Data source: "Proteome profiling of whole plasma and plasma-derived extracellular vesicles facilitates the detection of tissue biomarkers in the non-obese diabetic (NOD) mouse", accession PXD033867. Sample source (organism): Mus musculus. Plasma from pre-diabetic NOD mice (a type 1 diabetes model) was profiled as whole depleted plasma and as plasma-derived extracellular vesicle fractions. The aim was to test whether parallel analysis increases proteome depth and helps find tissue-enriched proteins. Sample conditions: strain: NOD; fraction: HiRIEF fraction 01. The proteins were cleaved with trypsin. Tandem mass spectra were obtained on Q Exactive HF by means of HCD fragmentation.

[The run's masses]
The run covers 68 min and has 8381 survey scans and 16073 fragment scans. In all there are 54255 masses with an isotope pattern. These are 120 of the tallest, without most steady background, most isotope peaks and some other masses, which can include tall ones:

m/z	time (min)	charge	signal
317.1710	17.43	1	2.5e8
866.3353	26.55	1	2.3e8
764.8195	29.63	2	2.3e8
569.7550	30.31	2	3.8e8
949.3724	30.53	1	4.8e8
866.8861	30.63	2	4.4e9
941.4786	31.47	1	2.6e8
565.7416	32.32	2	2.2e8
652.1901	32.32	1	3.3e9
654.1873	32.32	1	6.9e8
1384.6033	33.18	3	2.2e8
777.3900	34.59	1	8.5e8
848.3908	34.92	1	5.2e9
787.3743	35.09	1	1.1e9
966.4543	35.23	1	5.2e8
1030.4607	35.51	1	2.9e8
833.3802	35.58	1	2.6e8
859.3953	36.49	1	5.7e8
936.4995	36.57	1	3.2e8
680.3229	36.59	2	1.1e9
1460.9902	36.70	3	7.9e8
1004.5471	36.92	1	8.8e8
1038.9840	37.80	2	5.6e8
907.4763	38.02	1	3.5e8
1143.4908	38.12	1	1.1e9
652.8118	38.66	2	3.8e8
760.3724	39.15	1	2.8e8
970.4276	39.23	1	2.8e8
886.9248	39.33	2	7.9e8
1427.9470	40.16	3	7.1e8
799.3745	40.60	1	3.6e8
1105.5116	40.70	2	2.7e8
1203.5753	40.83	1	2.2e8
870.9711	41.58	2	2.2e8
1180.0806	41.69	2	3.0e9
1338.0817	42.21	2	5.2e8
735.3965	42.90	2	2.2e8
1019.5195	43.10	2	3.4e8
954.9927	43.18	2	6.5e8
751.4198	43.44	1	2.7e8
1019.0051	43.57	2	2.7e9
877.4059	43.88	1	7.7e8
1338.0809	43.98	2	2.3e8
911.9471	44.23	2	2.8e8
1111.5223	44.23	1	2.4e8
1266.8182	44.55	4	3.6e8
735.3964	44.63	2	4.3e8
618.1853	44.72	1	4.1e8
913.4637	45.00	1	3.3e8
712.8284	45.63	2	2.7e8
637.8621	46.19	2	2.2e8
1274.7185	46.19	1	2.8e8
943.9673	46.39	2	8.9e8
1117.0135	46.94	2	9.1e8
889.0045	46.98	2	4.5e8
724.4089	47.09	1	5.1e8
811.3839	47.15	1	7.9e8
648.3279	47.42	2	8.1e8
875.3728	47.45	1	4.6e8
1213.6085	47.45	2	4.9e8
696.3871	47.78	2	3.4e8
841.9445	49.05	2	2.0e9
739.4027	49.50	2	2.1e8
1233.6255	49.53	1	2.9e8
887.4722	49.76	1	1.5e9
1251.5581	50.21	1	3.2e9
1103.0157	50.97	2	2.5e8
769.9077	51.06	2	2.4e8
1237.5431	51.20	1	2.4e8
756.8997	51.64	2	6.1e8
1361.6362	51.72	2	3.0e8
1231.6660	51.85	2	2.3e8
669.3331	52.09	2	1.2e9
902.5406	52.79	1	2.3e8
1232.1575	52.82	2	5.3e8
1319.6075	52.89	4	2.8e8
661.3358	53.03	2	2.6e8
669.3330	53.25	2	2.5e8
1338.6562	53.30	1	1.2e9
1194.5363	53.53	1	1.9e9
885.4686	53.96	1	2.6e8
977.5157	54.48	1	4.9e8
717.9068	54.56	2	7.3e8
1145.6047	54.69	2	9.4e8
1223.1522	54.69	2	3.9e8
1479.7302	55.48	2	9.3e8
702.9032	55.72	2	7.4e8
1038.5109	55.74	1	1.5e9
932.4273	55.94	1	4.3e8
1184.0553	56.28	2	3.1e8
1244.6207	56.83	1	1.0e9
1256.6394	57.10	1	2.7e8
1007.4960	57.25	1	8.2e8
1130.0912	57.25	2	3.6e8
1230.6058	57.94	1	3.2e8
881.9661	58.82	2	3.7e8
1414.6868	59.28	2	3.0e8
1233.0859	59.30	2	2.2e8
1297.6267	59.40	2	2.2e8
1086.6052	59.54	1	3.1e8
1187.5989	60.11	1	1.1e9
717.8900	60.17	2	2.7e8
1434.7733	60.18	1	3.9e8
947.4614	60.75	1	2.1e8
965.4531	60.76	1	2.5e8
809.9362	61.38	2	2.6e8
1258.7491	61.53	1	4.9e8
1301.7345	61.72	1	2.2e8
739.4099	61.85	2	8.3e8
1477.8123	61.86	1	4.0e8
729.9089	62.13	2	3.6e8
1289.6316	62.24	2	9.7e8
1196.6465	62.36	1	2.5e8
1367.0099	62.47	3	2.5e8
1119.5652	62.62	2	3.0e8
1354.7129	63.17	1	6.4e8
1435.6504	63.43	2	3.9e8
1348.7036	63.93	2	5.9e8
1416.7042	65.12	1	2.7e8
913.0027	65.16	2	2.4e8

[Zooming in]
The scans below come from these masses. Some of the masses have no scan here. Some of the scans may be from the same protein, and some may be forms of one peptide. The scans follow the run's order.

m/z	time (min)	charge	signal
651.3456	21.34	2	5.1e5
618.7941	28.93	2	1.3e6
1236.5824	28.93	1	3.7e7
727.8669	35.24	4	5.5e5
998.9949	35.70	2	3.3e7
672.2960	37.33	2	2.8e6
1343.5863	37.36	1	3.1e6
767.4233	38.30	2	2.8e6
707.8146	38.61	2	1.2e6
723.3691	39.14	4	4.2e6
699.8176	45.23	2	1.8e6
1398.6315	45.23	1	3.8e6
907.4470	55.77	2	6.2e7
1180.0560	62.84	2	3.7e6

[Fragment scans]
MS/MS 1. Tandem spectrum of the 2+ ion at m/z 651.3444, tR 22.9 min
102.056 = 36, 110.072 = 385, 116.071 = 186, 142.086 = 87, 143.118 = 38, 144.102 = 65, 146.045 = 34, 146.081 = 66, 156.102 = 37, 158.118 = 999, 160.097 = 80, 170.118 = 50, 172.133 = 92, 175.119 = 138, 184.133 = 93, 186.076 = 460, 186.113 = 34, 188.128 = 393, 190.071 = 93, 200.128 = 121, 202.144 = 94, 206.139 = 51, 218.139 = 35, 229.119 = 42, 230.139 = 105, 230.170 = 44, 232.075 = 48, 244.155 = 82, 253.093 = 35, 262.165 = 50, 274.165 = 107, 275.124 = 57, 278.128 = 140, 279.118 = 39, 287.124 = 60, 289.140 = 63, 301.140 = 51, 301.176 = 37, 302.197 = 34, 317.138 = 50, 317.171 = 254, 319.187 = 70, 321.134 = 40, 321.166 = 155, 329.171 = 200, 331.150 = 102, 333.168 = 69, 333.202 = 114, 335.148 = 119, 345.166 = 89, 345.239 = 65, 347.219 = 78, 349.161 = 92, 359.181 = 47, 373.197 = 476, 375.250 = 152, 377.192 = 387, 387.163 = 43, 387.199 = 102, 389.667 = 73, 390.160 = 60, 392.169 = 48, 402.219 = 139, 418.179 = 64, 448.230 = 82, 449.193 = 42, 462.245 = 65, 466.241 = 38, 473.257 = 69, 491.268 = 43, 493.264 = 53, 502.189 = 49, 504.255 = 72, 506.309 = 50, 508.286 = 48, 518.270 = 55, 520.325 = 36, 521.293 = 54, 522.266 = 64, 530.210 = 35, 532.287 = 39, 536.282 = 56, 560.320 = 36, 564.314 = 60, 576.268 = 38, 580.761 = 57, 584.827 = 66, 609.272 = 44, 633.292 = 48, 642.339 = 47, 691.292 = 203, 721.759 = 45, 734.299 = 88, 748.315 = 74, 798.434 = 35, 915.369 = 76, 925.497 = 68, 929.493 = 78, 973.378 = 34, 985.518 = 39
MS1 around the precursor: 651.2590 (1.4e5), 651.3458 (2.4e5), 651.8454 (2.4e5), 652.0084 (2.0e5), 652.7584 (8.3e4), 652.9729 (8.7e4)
Best match: no peptide assigned

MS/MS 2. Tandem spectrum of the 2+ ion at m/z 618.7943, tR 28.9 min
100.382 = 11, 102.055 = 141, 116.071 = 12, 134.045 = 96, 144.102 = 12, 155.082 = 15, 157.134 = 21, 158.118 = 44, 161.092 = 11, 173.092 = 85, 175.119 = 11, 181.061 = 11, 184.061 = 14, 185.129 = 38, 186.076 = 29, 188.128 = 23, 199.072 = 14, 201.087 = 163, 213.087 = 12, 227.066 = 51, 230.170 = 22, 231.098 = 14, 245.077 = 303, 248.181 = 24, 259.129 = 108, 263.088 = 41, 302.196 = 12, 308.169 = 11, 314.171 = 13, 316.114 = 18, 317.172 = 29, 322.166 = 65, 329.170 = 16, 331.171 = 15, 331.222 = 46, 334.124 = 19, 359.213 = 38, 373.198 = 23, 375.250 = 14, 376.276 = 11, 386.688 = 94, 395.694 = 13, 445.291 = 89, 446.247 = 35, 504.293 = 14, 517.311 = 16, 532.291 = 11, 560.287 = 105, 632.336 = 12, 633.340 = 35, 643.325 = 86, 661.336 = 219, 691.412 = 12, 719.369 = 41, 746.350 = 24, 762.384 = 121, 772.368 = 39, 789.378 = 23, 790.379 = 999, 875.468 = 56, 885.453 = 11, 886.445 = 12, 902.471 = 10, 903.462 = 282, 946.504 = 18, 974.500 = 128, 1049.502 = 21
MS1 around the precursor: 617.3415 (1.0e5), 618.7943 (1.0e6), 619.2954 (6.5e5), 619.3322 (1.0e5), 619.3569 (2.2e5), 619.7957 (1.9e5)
Best match: (tmt)-ESNTELAED - 0.99
Annotation: 134.045: y(1); 263.088: y(2); 334.124: y(3); 359.213: b(1); 446.247: b(2); 560.287: b(3); 661.336: b(4); 790.379: b(5); 903.462: b(6); 974.500: b(7); 245.077: y(2)-H2O; 316.114: y(3)-H2O; 643.325: b(4)-H2O; 772.368: b(5)-H2O; 885.453: b(6)-H2O; 532.291: a(3); 633.340: a(4); 762.384: a(5); 875.468: a(6); 946.504: a(7); 157.134: LA-CO internal; 173.092: AE-CO internal; 185.129: LA internal; 201.087: AE internal; 213.087: TE-H2O internal; 231.098: TE internal; 314.171: ELA internal; 102.055: Imm-E; 230.170: whole tag

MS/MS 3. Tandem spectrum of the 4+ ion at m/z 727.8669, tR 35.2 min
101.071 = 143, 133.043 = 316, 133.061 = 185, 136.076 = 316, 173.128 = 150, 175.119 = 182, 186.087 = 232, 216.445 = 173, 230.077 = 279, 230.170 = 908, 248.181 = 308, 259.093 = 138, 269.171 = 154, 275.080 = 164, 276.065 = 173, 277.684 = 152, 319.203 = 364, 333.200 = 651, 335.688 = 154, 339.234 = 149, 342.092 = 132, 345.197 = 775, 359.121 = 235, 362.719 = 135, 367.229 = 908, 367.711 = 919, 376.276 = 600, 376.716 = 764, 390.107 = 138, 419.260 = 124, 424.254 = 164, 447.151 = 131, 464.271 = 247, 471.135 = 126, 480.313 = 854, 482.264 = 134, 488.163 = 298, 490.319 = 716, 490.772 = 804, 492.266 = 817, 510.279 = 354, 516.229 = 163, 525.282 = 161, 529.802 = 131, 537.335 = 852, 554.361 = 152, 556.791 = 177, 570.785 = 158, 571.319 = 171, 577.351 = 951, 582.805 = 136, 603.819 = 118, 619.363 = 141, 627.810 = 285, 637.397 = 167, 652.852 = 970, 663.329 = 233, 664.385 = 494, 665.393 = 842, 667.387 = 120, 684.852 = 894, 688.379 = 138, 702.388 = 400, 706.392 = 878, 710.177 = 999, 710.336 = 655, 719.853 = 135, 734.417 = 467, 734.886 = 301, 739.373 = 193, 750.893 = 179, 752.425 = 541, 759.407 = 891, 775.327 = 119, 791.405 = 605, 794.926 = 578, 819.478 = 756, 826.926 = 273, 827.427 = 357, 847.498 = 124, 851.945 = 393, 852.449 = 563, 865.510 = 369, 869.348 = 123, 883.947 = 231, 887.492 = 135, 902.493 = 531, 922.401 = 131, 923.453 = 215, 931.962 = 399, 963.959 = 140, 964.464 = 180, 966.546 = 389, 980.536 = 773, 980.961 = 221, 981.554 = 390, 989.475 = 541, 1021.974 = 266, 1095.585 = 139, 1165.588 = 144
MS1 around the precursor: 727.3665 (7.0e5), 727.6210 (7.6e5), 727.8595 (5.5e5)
Best match: (tmt)-HLGQSLDC(cam)NANVYM(ox)RPWENK(tmt) picked at isotope +2 - 0.98
Annotation: 376.276: y(1); 490.319: y(2); 619.363: y(3); 902.493: y(5); 529.802: y(6) 2+; 684.852: y(8) 2+; 791.405: y(10) 2+; 826.926: y(11) 2+; 883.947: y(12) 2+; 963.959: y(13) 2+; 367.229: b(1); 480.313: b(2); 537.335: b(3); 269.171: b(3) 2+; 665.393: b(4); 333.200: b(4) 2+; 752.425: b(5); 376.716: b(5) 2+; 865.510: b(6); 980.536: b(7); 490.772: b(7) 2+; 570.785: b(8) 2+; 627.810: b(9) 2+; 663.329: b(10) 2+; 652.852: y(8)-CH4SO 2+; 759.407: y(10)-CH4SO 2+; 794.926: y(11)-CH4SO 2+; 851.945: y(12)-CH4SO 2+; 931.962: y(13)-CH4SO 2+; 734.417: b(5)-H2O; 367.711: b(5)-H2O 2+; 847.498: b(6)-H2O; 424.254: b(6)-H2O 2+; 482.264: b(7)-NH3 2+; 339.234: a(1); 637.397: a(4); 390.107: DC(cam)N internal; 101.071: Imm-Q; 133.043: Imm-C(cam); 136.076: Imm-Y; 230.170: whole tag; 827.427: y(11) 2+ isotope; 852.449: y(12)-CH4SO 2+ isotope; 964.464: y(13) 2+ isotope

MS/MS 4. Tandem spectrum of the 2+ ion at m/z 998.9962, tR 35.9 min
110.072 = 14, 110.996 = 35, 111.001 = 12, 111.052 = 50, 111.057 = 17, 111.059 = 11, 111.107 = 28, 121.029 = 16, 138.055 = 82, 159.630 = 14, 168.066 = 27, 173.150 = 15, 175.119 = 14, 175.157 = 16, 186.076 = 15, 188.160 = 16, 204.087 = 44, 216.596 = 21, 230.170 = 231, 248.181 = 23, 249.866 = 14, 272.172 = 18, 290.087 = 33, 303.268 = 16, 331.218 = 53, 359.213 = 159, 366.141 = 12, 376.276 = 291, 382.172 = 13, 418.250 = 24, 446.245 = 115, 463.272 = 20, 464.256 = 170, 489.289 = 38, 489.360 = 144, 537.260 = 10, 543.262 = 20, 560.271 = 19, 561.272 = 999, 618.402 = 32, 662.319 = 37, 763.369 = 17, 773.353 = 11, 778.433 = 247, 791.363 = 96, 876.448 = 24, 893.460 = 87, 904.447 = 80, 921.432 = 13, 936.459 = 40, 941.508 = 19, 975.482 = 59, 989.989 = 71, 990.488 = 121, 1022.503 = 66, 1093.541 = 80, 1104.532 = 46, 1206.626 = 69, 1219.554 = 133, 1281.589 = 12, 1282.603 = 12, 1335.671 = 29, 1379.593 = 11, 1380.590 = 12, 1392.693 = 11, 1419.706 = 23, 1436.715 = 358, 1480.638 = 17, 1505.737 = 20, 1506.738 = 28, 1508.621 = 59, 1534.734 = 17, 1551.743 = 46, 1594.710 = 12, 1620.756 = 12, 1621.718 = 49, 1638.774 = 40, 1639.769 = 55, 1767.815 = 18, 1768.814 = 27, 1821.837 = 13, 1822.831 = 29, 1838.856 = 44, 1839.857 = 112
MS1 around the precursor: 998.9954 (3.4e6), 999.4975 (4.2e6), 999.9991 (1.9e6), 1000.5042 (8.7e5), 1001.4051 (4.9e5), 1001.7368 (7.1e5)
Best match: (tmt)-ESN(deam)TELAEDC(cam)EIK(tmt) - 0.99
Annotation: 376.276: y(1); 489.360: y(2); 618.402: y(3); 778.433: y(4); 893.460: y(5); 1022.503: y(6); 1093.541: y(7); 1206.626: y(8); 1335.671: y(9); 1436.715: y(10); 1551.743: y(11); 1638.774: y(12); 359.213: b(1); 446.245: b(2); 561.272: b(3); 662.319: b(4); 791.363: b(5); 904.447: b(6); 975.482: b(7); 1104.532: b(8); 1219.554: b(9); 1379.593: b(10); 1508.621: b(11); 1621.718: b(12); 1620.756: y(12)-H2O; 543.262: b(3)-H2O; 773.353: b(5)-H2O; 331.218: a(1); 418.250: a(2); 763.369: a(5); 876.448: a(6); 1480.638: a(11); 989.989: p-H2O 2+; 990.488: p-NH3 2+; 230.170: whole tag; 1380.590: b(10) isotope; 1639.769: y(12) isotope

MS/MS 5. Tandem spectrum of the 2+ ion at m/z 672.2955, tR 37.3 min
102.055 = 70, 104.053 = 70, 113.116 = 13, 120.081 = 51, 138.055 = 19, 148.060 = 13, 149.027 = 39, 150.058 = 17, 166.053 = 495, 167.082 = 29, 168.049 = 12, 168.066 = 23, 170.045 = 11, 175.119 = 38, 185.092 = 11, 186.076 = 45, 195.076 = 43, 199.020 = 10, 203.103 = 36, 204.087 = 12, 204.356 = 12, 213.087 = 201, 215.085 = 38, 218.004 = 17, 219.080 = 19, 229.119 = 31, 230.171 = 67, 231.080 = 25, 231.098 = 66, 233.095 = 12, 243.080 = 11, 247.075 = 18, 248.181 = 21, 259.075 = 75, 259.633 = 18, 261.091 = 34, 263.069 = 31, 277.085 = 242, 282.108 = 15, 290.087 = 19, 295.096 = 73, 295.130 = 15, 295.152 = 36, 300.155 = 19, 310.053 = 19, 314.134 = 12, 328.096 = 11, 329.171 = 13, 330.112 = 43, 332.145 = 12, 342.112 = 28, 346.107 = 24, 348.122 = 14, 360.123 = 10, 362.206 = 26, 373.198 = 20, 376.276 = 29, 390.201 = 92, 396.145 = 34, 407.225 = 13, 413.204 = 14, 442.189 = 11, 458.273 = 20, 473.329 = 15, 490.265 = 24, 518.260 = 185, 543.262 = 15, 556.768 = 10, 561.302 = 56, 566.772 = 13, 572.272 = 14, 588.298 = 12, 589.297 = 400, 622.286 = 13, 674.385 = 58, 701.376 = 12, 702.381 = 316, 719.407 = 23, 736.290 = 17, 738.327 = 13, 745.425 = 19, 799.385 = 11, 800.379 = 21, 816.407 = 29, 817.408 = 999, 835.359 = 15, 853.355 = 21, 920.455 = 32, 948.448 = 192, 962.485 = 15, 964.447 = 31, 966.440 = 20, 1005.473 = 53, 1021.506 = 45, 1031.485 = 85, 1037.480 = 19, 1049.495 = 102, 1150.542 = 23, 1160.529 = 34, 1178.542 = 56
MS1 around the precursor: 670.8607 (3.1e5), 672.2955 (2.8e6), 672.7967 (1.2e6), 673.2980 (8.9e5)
Best match: (tmt)-C(cam)QALDMTEM(ox) - 0.99
Annotation: 166.053: y(1); 295.096: y(2); 396.145: y(3); 390.201: b(1); 518.260: b(2); 589.297: b(3); 702.381: b(4); 817.408: b(5); 948.448: b(6); 1049.495: b(7); 1178.542: b(8); 231.098: y(2)-CH4SO; 277.085: y(2)-H2O; 332.145: y(3)-CH4SO; 572.272: b(3)-NH3; 800.379: b(5)-NH3; 1031.485: b(7)-H2O; 1160.529: b(8)-H2O; 362.206: a(1); 490.265: a(2); 561.302: a(3); 674.385: a(4); 920.455: a(6); 1021.506: a(7); 1150.542: a(8); 215.085: MT-H2O internal; 219.080: DM-CO internal; 229.119: LD internal; 233.095: MT internal; 247.075: DM internal; 300.155: ALD internal; 330.112: DMT-H2O internal; 348.122: DMT internal; 102.055: Imm-E; 104.053: Imm-M; 230.171: whole tag

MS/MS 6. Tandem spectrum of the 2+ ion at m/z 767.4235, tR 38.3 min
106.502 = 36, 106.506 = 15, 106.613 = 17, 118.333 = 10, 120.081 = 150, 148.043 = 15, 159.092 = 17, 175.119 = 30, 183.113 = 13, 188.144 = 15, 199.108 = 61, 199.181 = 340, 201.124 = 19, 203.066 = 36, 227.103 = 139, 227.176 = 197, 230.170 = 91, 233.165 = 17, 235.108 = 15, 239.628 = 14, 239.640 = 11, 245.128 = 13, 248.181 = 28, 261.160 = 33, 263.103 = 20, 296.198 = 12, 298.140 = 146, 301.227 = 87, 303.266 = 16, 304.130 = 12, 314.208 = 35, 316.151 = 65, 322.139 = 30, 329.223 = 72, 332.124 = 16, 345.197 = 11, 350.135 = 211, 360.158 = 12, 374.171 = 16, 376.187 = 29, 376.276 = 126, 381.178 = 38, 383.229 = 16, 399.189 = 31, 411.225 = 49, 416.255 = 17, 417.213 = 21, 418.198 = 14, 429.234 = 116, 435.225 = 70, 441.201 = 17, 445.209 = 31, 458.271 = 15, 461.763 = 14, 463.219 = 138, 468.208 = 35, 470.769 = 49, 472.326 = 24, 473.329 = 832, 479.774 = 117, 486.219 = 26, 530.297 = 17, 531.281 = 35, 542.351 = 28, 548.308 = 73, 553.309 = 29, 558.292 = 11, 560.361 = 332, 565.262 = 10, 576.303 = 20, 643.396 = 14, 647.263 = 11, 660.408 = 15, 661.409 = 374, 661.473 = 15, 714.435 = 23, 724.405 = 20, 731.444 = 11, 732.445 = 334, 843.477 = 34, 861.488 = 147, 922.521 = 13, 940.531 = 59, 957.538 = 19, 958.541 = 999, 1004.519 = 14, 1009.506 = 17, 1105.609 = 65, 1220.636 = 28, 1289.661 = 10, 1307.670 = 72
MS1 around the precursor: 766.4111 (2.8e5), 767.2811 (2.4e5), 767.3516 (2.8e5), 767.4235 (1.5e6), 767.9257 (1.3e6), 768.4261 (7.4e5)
Best match: LISDFPEATSPK(tmt) - 0.99
Annotation: 376.276: y(1); 473.329: y(2); 560.361: y(3); 661.409: y(4); 732.445: y(5); 861.488: y(6); 958.541: y(7); 479.774: y(7) 2+; 1105.609: y(8); 553.309: y(8) 2+; 1220.636: y(9); 1307.670: y(10); 227.176: b(2); 314.208: b(3); 429.234: b(4); 576.303: b(5); 542.351: y(3)-H2O; 643.396: y(4)-H2O; 714.435: y(5)-H2O; 843.477: y(6)-H2O; 940.531: y(7)-H2O; 470.769: y(7)-H2O 2+; 1289.661: y(10)-H2O; 296.198: b(3)-H2O; 411.225: b(4)-H2O; 558.292: b(5)-H2O; 199.181: a(2); 548.308: a(5); 183.113: IS-H2O internal; 199.108: PE-CO internal; 201.124: IS internal; 203.066: SD internal; 227.103: PE internal; 235.108: DF-CO internal; 245.128: FP internal; 263.103: DF internal; 298.140: PEA internal; 316.151: ISD internal; 332.124: SDF-H2O internal; 350.135: SDF internal; 360.158: DFP internal; 374.171: FPE internal; 399.189: PEAT internal; 445.209: FPEA internal; 463.219: ISDF internal; 486.219: PEATS internal; 120.081: Imm-F; 230.170: whole tag

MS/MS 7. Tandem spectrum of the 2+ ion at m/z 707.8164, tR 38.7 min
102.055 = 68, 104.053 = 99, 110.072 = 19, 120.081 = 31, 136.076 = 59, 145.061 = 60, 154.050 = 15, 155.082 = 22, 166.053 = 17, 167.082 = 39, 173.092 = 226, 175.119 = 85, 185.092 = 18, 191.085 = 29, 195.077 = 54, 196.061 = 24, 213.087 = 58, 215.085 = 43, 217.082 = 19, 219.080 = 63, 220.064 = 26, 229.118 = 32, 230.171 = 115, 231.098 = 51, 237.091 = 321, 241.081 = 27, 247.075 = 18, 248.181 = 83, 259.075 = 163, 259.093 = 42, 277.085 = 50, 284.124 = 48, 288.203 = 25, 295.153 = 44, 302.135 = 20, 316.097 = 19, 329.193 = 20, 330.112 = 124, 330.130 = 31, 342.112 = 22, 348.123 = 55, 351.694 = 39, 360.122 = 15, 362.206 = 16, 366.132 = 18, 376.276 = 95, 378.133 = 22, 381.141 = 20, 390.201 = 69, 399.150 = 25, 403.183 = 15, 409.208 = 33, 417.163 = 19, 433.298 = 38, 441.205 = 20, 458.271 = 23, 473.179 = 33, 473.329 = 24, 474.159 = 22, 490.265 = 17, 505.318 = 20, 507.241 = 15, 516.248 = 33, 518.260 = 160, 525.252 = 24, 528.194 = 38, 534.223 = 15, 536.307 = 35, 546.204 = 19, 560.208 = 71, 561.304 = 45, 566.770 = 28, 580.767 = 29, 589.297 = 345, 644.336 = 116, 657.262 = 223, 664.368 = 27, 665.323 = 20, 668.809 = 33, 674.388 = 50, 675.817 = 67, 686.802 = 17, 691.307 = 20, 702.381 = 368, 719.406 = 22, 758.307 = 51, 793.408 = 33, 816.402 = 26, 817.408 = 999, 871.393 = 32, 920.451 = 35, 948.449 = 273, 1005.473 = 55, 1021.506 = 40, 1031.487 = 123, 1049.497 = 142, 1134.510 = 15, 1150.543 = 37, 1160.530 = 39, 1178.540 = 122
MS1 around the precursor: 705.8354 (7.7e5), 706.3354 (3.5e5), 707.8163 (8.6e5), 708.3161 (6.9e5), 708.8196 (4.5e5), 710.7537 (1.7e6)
Against scan 5, this peptide measures about 71.04 Da heavier. Shared peaks include scan 5's b(1), b(2), b(3), b(4), b(5), b(6), b(7) and b(8). Moved by the same mass: scan 5's y(1) to 237.091 (y(2) here), y(2) to 366.132 (y(3) here).
Best match: (tmt)-C(cam)QALDMTEM(ox)A - 0.99
Annotation: 237.091: y(2); 366.132: y(3); 390.201: b(1); 518.260: b(2); 589.297: b(3); 702.381: b(4); 817.408: b(5); 948.449: b(6); 1049.497: b(7); 1178.540: b(8); 173.092: y(2)-CH4SO; 219.080: y(2)-H2O; 302.135: y(3)-CH4SO; 348.123: y(3)-H2O; 403.183: y(4)-CH4SO; 534.223: y(5)-CH4SO; 1031.487: b(7)-H2O; 1160.530: b(8)-H2O; 362.206: a(1); 490.265: a(2); 561.304: a(3); 674.388: a(4); 920.451: a(6); 1021.506: a(7); 1150.543: a(8); 675.817: p-CH4SO 2+; 213.087: TE-H2O internal; 229.118: LD internal; 231.098: TE internal; 247.075: DM internal; 259.075: EM(ox)-H2O internal; 277.085: EM(ox) internal; 360.122: TEM(ox)-H2O internal; 378.133: TEM(ox) internal; 102.055: Imm-E; 104.053: Imm-M; 230.171: whole tag

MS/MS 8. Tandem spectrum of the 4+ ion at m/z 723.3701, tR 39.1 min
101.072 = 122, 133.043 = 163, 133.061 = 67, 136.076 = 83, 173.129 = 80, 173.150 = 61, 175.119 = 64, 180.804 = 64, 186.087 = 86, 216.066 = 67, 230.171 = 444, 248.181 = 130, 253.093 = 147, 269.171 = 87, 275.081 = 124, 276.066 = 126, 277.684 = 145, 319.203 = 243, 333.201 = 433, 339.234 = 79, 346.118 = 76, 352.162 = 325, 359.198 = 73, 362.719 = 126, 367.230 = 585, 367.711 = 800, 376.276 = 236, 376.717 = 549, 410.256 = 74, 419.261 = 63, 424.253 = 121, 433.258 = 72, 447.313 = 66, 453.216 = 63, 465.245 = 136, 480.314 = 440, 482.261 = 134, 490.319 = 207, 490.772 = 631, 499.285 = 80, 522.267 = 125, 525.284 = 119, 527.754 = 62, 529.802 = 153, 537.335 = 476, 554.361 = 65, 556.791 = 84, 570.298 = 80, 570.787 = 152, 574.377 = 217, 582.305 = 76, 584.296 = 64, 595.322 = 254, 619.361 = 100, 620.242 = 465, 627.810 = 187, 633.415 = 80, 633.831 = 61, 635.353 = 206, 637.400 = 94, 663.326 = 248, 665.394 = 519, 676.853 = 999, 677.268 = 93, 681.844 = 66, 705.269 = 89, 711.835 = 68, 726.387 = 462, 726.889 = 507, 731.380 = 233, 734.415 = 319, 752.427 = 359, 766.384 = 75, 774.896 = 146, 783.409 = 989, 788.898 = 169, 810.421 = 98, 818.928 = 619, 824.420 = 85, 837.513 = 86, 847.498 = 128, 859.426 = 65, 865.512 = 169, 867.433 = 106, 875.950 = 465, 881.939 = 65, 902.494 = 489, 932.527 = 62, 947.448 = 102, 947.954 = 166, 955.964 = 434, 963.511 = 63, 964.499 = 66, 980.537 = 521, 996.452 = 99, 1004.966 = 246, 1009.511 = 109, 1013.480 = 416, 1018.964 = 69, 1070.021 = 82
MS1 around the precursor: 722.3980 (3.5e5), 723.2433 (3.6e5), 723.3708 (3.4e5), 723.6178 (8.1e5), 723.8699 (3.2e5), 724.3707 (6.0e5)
Best match: (tmt)-HLGQSLDC(cam)NANVYMRPWENK(tmt) - 0.99
Annotation: 376.276: y(1); 490.319: y(2); 619.361: y(3); 902.494: y(5); 529.802: y(6) 2+; 595.322: y(7) 2+; 676.853: y(8) 2+; 726.387: y(9) 2+; 783.409: y(10) 2+; 818.928: y(11) 2+; 875.950: y(12) 2+; 584.296: y(12) 3+; 955.964: y(13) 2+; 1013.480: y(14) 2+; 1070.021: y(15) 2+; 367.230: b(1); 480.314: b(2); 537.335: b(3); 269.171: b(3) 2+; 665.394: b(4); 333.201: b(4) 2+; 752.427: b(5); 376.717: b(5) 2+; 865.512: b(6); 433.258: b(6) 2+; 980.537: b(7); 490.772: b(7) 2+; 570.787: b(8) 2+; 627.810: b(9) 2+; 663.326: b(10) 2+; 774.896: y(10)-NH3 2+; 810.421: y(11)-NH3 2+; 867.433: y(12)-NH3 2+; 947.448: y(13)-NH3 2+; 1004.966: y(14)-NH3 2+; 734.415: b(5)-H2O; 367.711: b(5)-H2O 2+; 847.498: b(6)-H2O; 424.253: b(6)-H2O 2+; 963.511: b(7)-NH3; 482.261: b(7)-NH3 2+; 711.835: b(11)-NH3 2+; 339.234: a(1); 637.400: a(4); 837.513: a(6); 186.087: GQ internal; 275.081: C(cam)N internal; 276.066: DC(cam) internal; 346.118: C(cam)NA internal; 101.072: Imm-Q; 133.043: Imm-C(cam); 136.076: Imm-Y; 230.171: whole tag; 726.889: y(9) 2+ isotope; 947.954: y(13)-NH3 2+ isotope

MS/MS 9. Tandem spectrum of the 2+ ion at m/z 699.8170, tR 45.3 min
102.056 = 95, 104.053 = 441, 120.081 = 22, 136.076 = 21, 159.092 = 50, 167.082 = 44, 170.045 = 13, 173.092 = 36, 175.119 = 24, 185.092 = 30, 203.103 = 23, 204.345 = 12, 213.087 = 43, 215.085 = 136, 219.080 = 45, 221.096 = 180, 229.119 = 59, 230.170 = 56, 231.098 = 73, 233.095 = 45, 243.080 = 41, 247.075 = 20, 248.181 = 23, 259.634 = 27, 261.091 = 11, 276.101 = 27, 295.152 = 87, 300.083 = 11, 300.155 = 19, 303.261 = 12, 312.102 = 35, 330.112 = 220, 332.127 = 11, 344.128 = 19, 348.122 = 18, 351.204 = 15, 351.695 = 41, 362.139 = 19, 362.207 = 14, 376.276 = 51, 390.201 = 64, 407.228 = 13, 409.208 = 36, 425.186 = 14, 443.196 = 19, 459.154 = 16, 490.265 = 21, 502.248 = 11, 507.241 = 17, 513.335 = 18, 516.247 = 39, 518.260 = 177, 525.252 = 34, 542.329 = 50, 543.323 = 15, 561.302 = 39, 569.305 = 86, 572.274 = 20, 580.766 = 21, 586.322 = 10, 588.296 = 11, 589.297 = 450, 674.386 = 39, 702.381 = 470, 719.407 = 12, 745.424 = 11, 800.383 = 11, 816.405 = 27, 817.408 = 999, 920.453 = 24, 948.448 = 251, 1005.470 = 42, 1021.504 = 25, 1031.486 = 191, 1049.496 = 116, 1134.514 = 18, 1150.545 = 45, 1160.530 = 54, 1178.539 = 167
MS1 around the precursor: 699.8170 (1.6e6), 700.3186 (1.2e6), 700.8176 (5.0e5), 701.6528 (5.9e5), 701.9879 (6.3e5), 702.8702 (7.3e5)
Relative to scan 7, this peptide measures about 16.00 Da lighter. Recurring here: scan 7's b(1), b(2), b(3), b(4), b(5), b(6), b(7) and b(8). Shifted by that mass: scan 7's y(2) to 221.096.
Best match: (tmt)-C(cam)QALDMTEMA - 0.99
Annotation: 221.096: y(2); 390.201: b(1); 518.260: b(2); 589.297: b(3); 702.381: b(4); 817.408: b(5); 948.448: b(6); 1049.496: b(7); 1178.539: b(8); 332.127: y(3)-H2O; 572.274: b(3)-NH3; 800.383: b(5)-NH3; 1031.486: b(7)-H2O; 1160.530: b(8)-H2O; 362.207: a(1); 490.265: a(2); 561.302: a(3); 674.386: a(4); 920.453: a(6); 1021.504: a(7); 1150.545: a(8); 203.103: TE-CO internal; 213.087: TE-H2O internal; 215.085: MT-H2O internal; 219.080: DM-CO internal; 229.119: LD internal; 231.098: TE internal; 233.095: MT internal; 243.080: EM-H2O internal; 247.075: DM internal; 261.091: EM internal; 300.155: ALD internal; 330.112: DMT-H2O internal; 344.128: MTE-H2O internal; 348.122: DMT internal; 362.139: MTE internal; 102.056: Imm-E; 104.053: Imm-M; 230.170: whole tag

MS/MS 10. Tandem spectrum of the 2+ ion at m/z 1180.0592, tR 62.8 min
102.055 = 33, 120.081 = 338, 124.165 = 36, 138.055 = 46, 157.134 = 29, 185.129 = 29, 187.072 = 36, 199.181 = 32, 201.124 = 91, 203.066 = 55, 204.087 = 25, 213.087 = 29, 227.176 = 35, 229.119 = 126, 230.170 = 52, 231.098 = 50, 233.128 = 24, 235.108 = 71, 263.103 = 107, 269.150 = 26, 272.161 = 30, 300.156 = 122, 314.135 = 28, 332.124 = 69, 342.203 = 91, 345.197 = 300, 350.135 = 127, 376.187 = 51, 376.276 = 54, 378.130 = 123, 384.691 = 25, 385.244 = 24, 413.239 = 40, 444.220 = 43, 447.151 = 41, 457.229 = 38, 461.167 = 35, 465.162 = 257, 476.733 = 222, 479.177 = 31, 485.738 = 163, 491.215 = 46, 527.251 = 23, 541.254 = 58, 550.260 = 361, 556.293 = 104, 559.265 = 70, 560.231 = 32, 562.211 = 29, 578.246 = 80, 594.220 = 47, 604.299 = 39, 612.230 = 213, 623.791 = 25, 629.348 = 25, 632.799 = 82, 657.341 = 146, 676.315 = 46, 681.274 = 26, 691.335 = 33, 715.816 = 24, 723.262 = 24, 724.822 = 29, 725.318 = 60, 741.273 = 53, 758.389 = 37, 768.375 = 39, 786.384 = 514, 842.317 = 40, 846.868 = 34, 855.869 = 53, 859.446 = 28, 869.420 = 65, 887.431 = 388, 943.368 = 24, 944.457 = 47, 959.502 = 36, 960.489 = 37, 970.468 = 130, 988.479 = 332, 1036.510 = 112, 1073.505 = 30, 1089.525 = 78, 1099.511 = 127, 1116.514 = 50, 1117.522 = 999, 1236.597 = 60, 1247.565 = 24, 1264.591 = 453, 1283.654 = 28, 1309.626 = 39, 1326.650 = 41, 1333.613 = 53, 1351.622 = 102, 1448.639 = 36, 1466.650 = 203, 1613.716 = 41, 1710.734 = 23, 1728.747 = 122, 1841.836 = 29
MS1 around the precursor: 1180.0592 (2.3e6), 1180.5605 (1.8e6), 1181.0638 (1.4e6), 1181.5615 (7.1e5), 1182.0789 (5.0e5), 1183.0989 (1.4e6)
Best match: (tmt)-DPNTETTEFSDFDLLDALS - 0.99
Annotation: 345.197: b(1); 556.293: b(3); 657.341: b(4); 786.384: b(5); 887.431: b(6); 988.479: b(7); 1117.522: b(8); 1264.591: b(9); 1351.622: b(10); 1466.650: b(11); 1613.716: b(12); 1728.747: b(13); 1841.836: b(14); 201.124: y(2)-H2O; 272.161: y(3)-H2O; 768.375: b(5)-H2O; 869.420: b(6)-H2O; 970.468: b(7)-H2O; 1099.511: b(8)-H2O; 1247.565: b(9)-NH3; 1333.613: b(10)-H2O; 1448.639: b(11)-H2O; 1710.734: b(13)-H2O; 629.348: a(4); 758.389: a(5); 960.489: a(7); 1089.525: a(8); 1236.597: a(9); 157.134: AL-CO internal; 185.129: AL internal; 187.072: DA internal; 199.181: LL-CO internal; 203.066: SD internal; 213.087: TE-H2O internal; 227.176: LL internal; 229.119: DL internal; 231.098: TE internal; 235.108: FS internal; 263.103: DF internal; 300.156: LDA internal; 332.124: FSD-H2O internal; 342.203: DLL internal; 350.135: FSD internal; 376.187: FDL internal; 378.130: DFD internal; 413.239: LLDA internal; 457.229: DLLD internal; 465.162: SDFD internal; 479.177: EFSD internal; 491.215: DFDL internal; 102.055: Imm-E; 120.081: Imm-F; 230.170: whole tag

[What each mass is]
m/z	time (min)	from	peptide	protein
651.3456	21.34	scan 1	unlabelled	-
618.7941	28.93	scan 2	(tmt)-ESNTELAED	Kng1
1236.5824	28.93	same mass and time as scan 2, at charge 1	(tmt)-ESNTELAED	Kng1
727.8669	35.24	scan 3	(tmt)-HLGQSLDC(cam)NANVYM(ox)RPWENK(tmt) picked at isotope +2	Kng1
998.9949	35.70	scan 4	(tmt)-ESN(deam)TELAEDC(cam)EIK(tmt)	Kng1
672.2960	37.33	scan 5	(tmt)-C(cam)QALDMTEM(ox)	Kng1
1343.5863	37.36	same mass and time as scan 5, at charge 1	(tmt)-C(cam)QALDMTEM(ox)	Kng1
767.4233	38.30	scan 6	LISDFPEATSPK(tmt)	Kng1
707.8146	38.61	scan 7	(tmt)-C(cam)QALDMTEM(ox)A	Kng1
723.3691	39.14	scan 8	(tmt)-HLGQSLDC(cam)NANVYMRPWENK(tmt)	Kng1
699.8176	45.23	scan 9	(tmt)-C(cam)QALDMTEMA	Kng1
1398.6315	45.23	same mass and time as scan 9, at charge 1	(tmt)-C(cam)QALDMTEMA	Kng1
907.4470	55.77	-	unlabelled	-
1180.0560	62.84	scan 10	(tmt)-DPNTETTEFSDFDLLDALS	Kng1

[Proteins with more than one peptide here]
- Scans 2, 3, 4, 5, 6, 7, 8, 9 and 10: 7 peptides of Kininogen-1 (Kng1, O08677). These scans cover residues 330-362, 369-378, 619-630 and 643-661 of its 661 residues.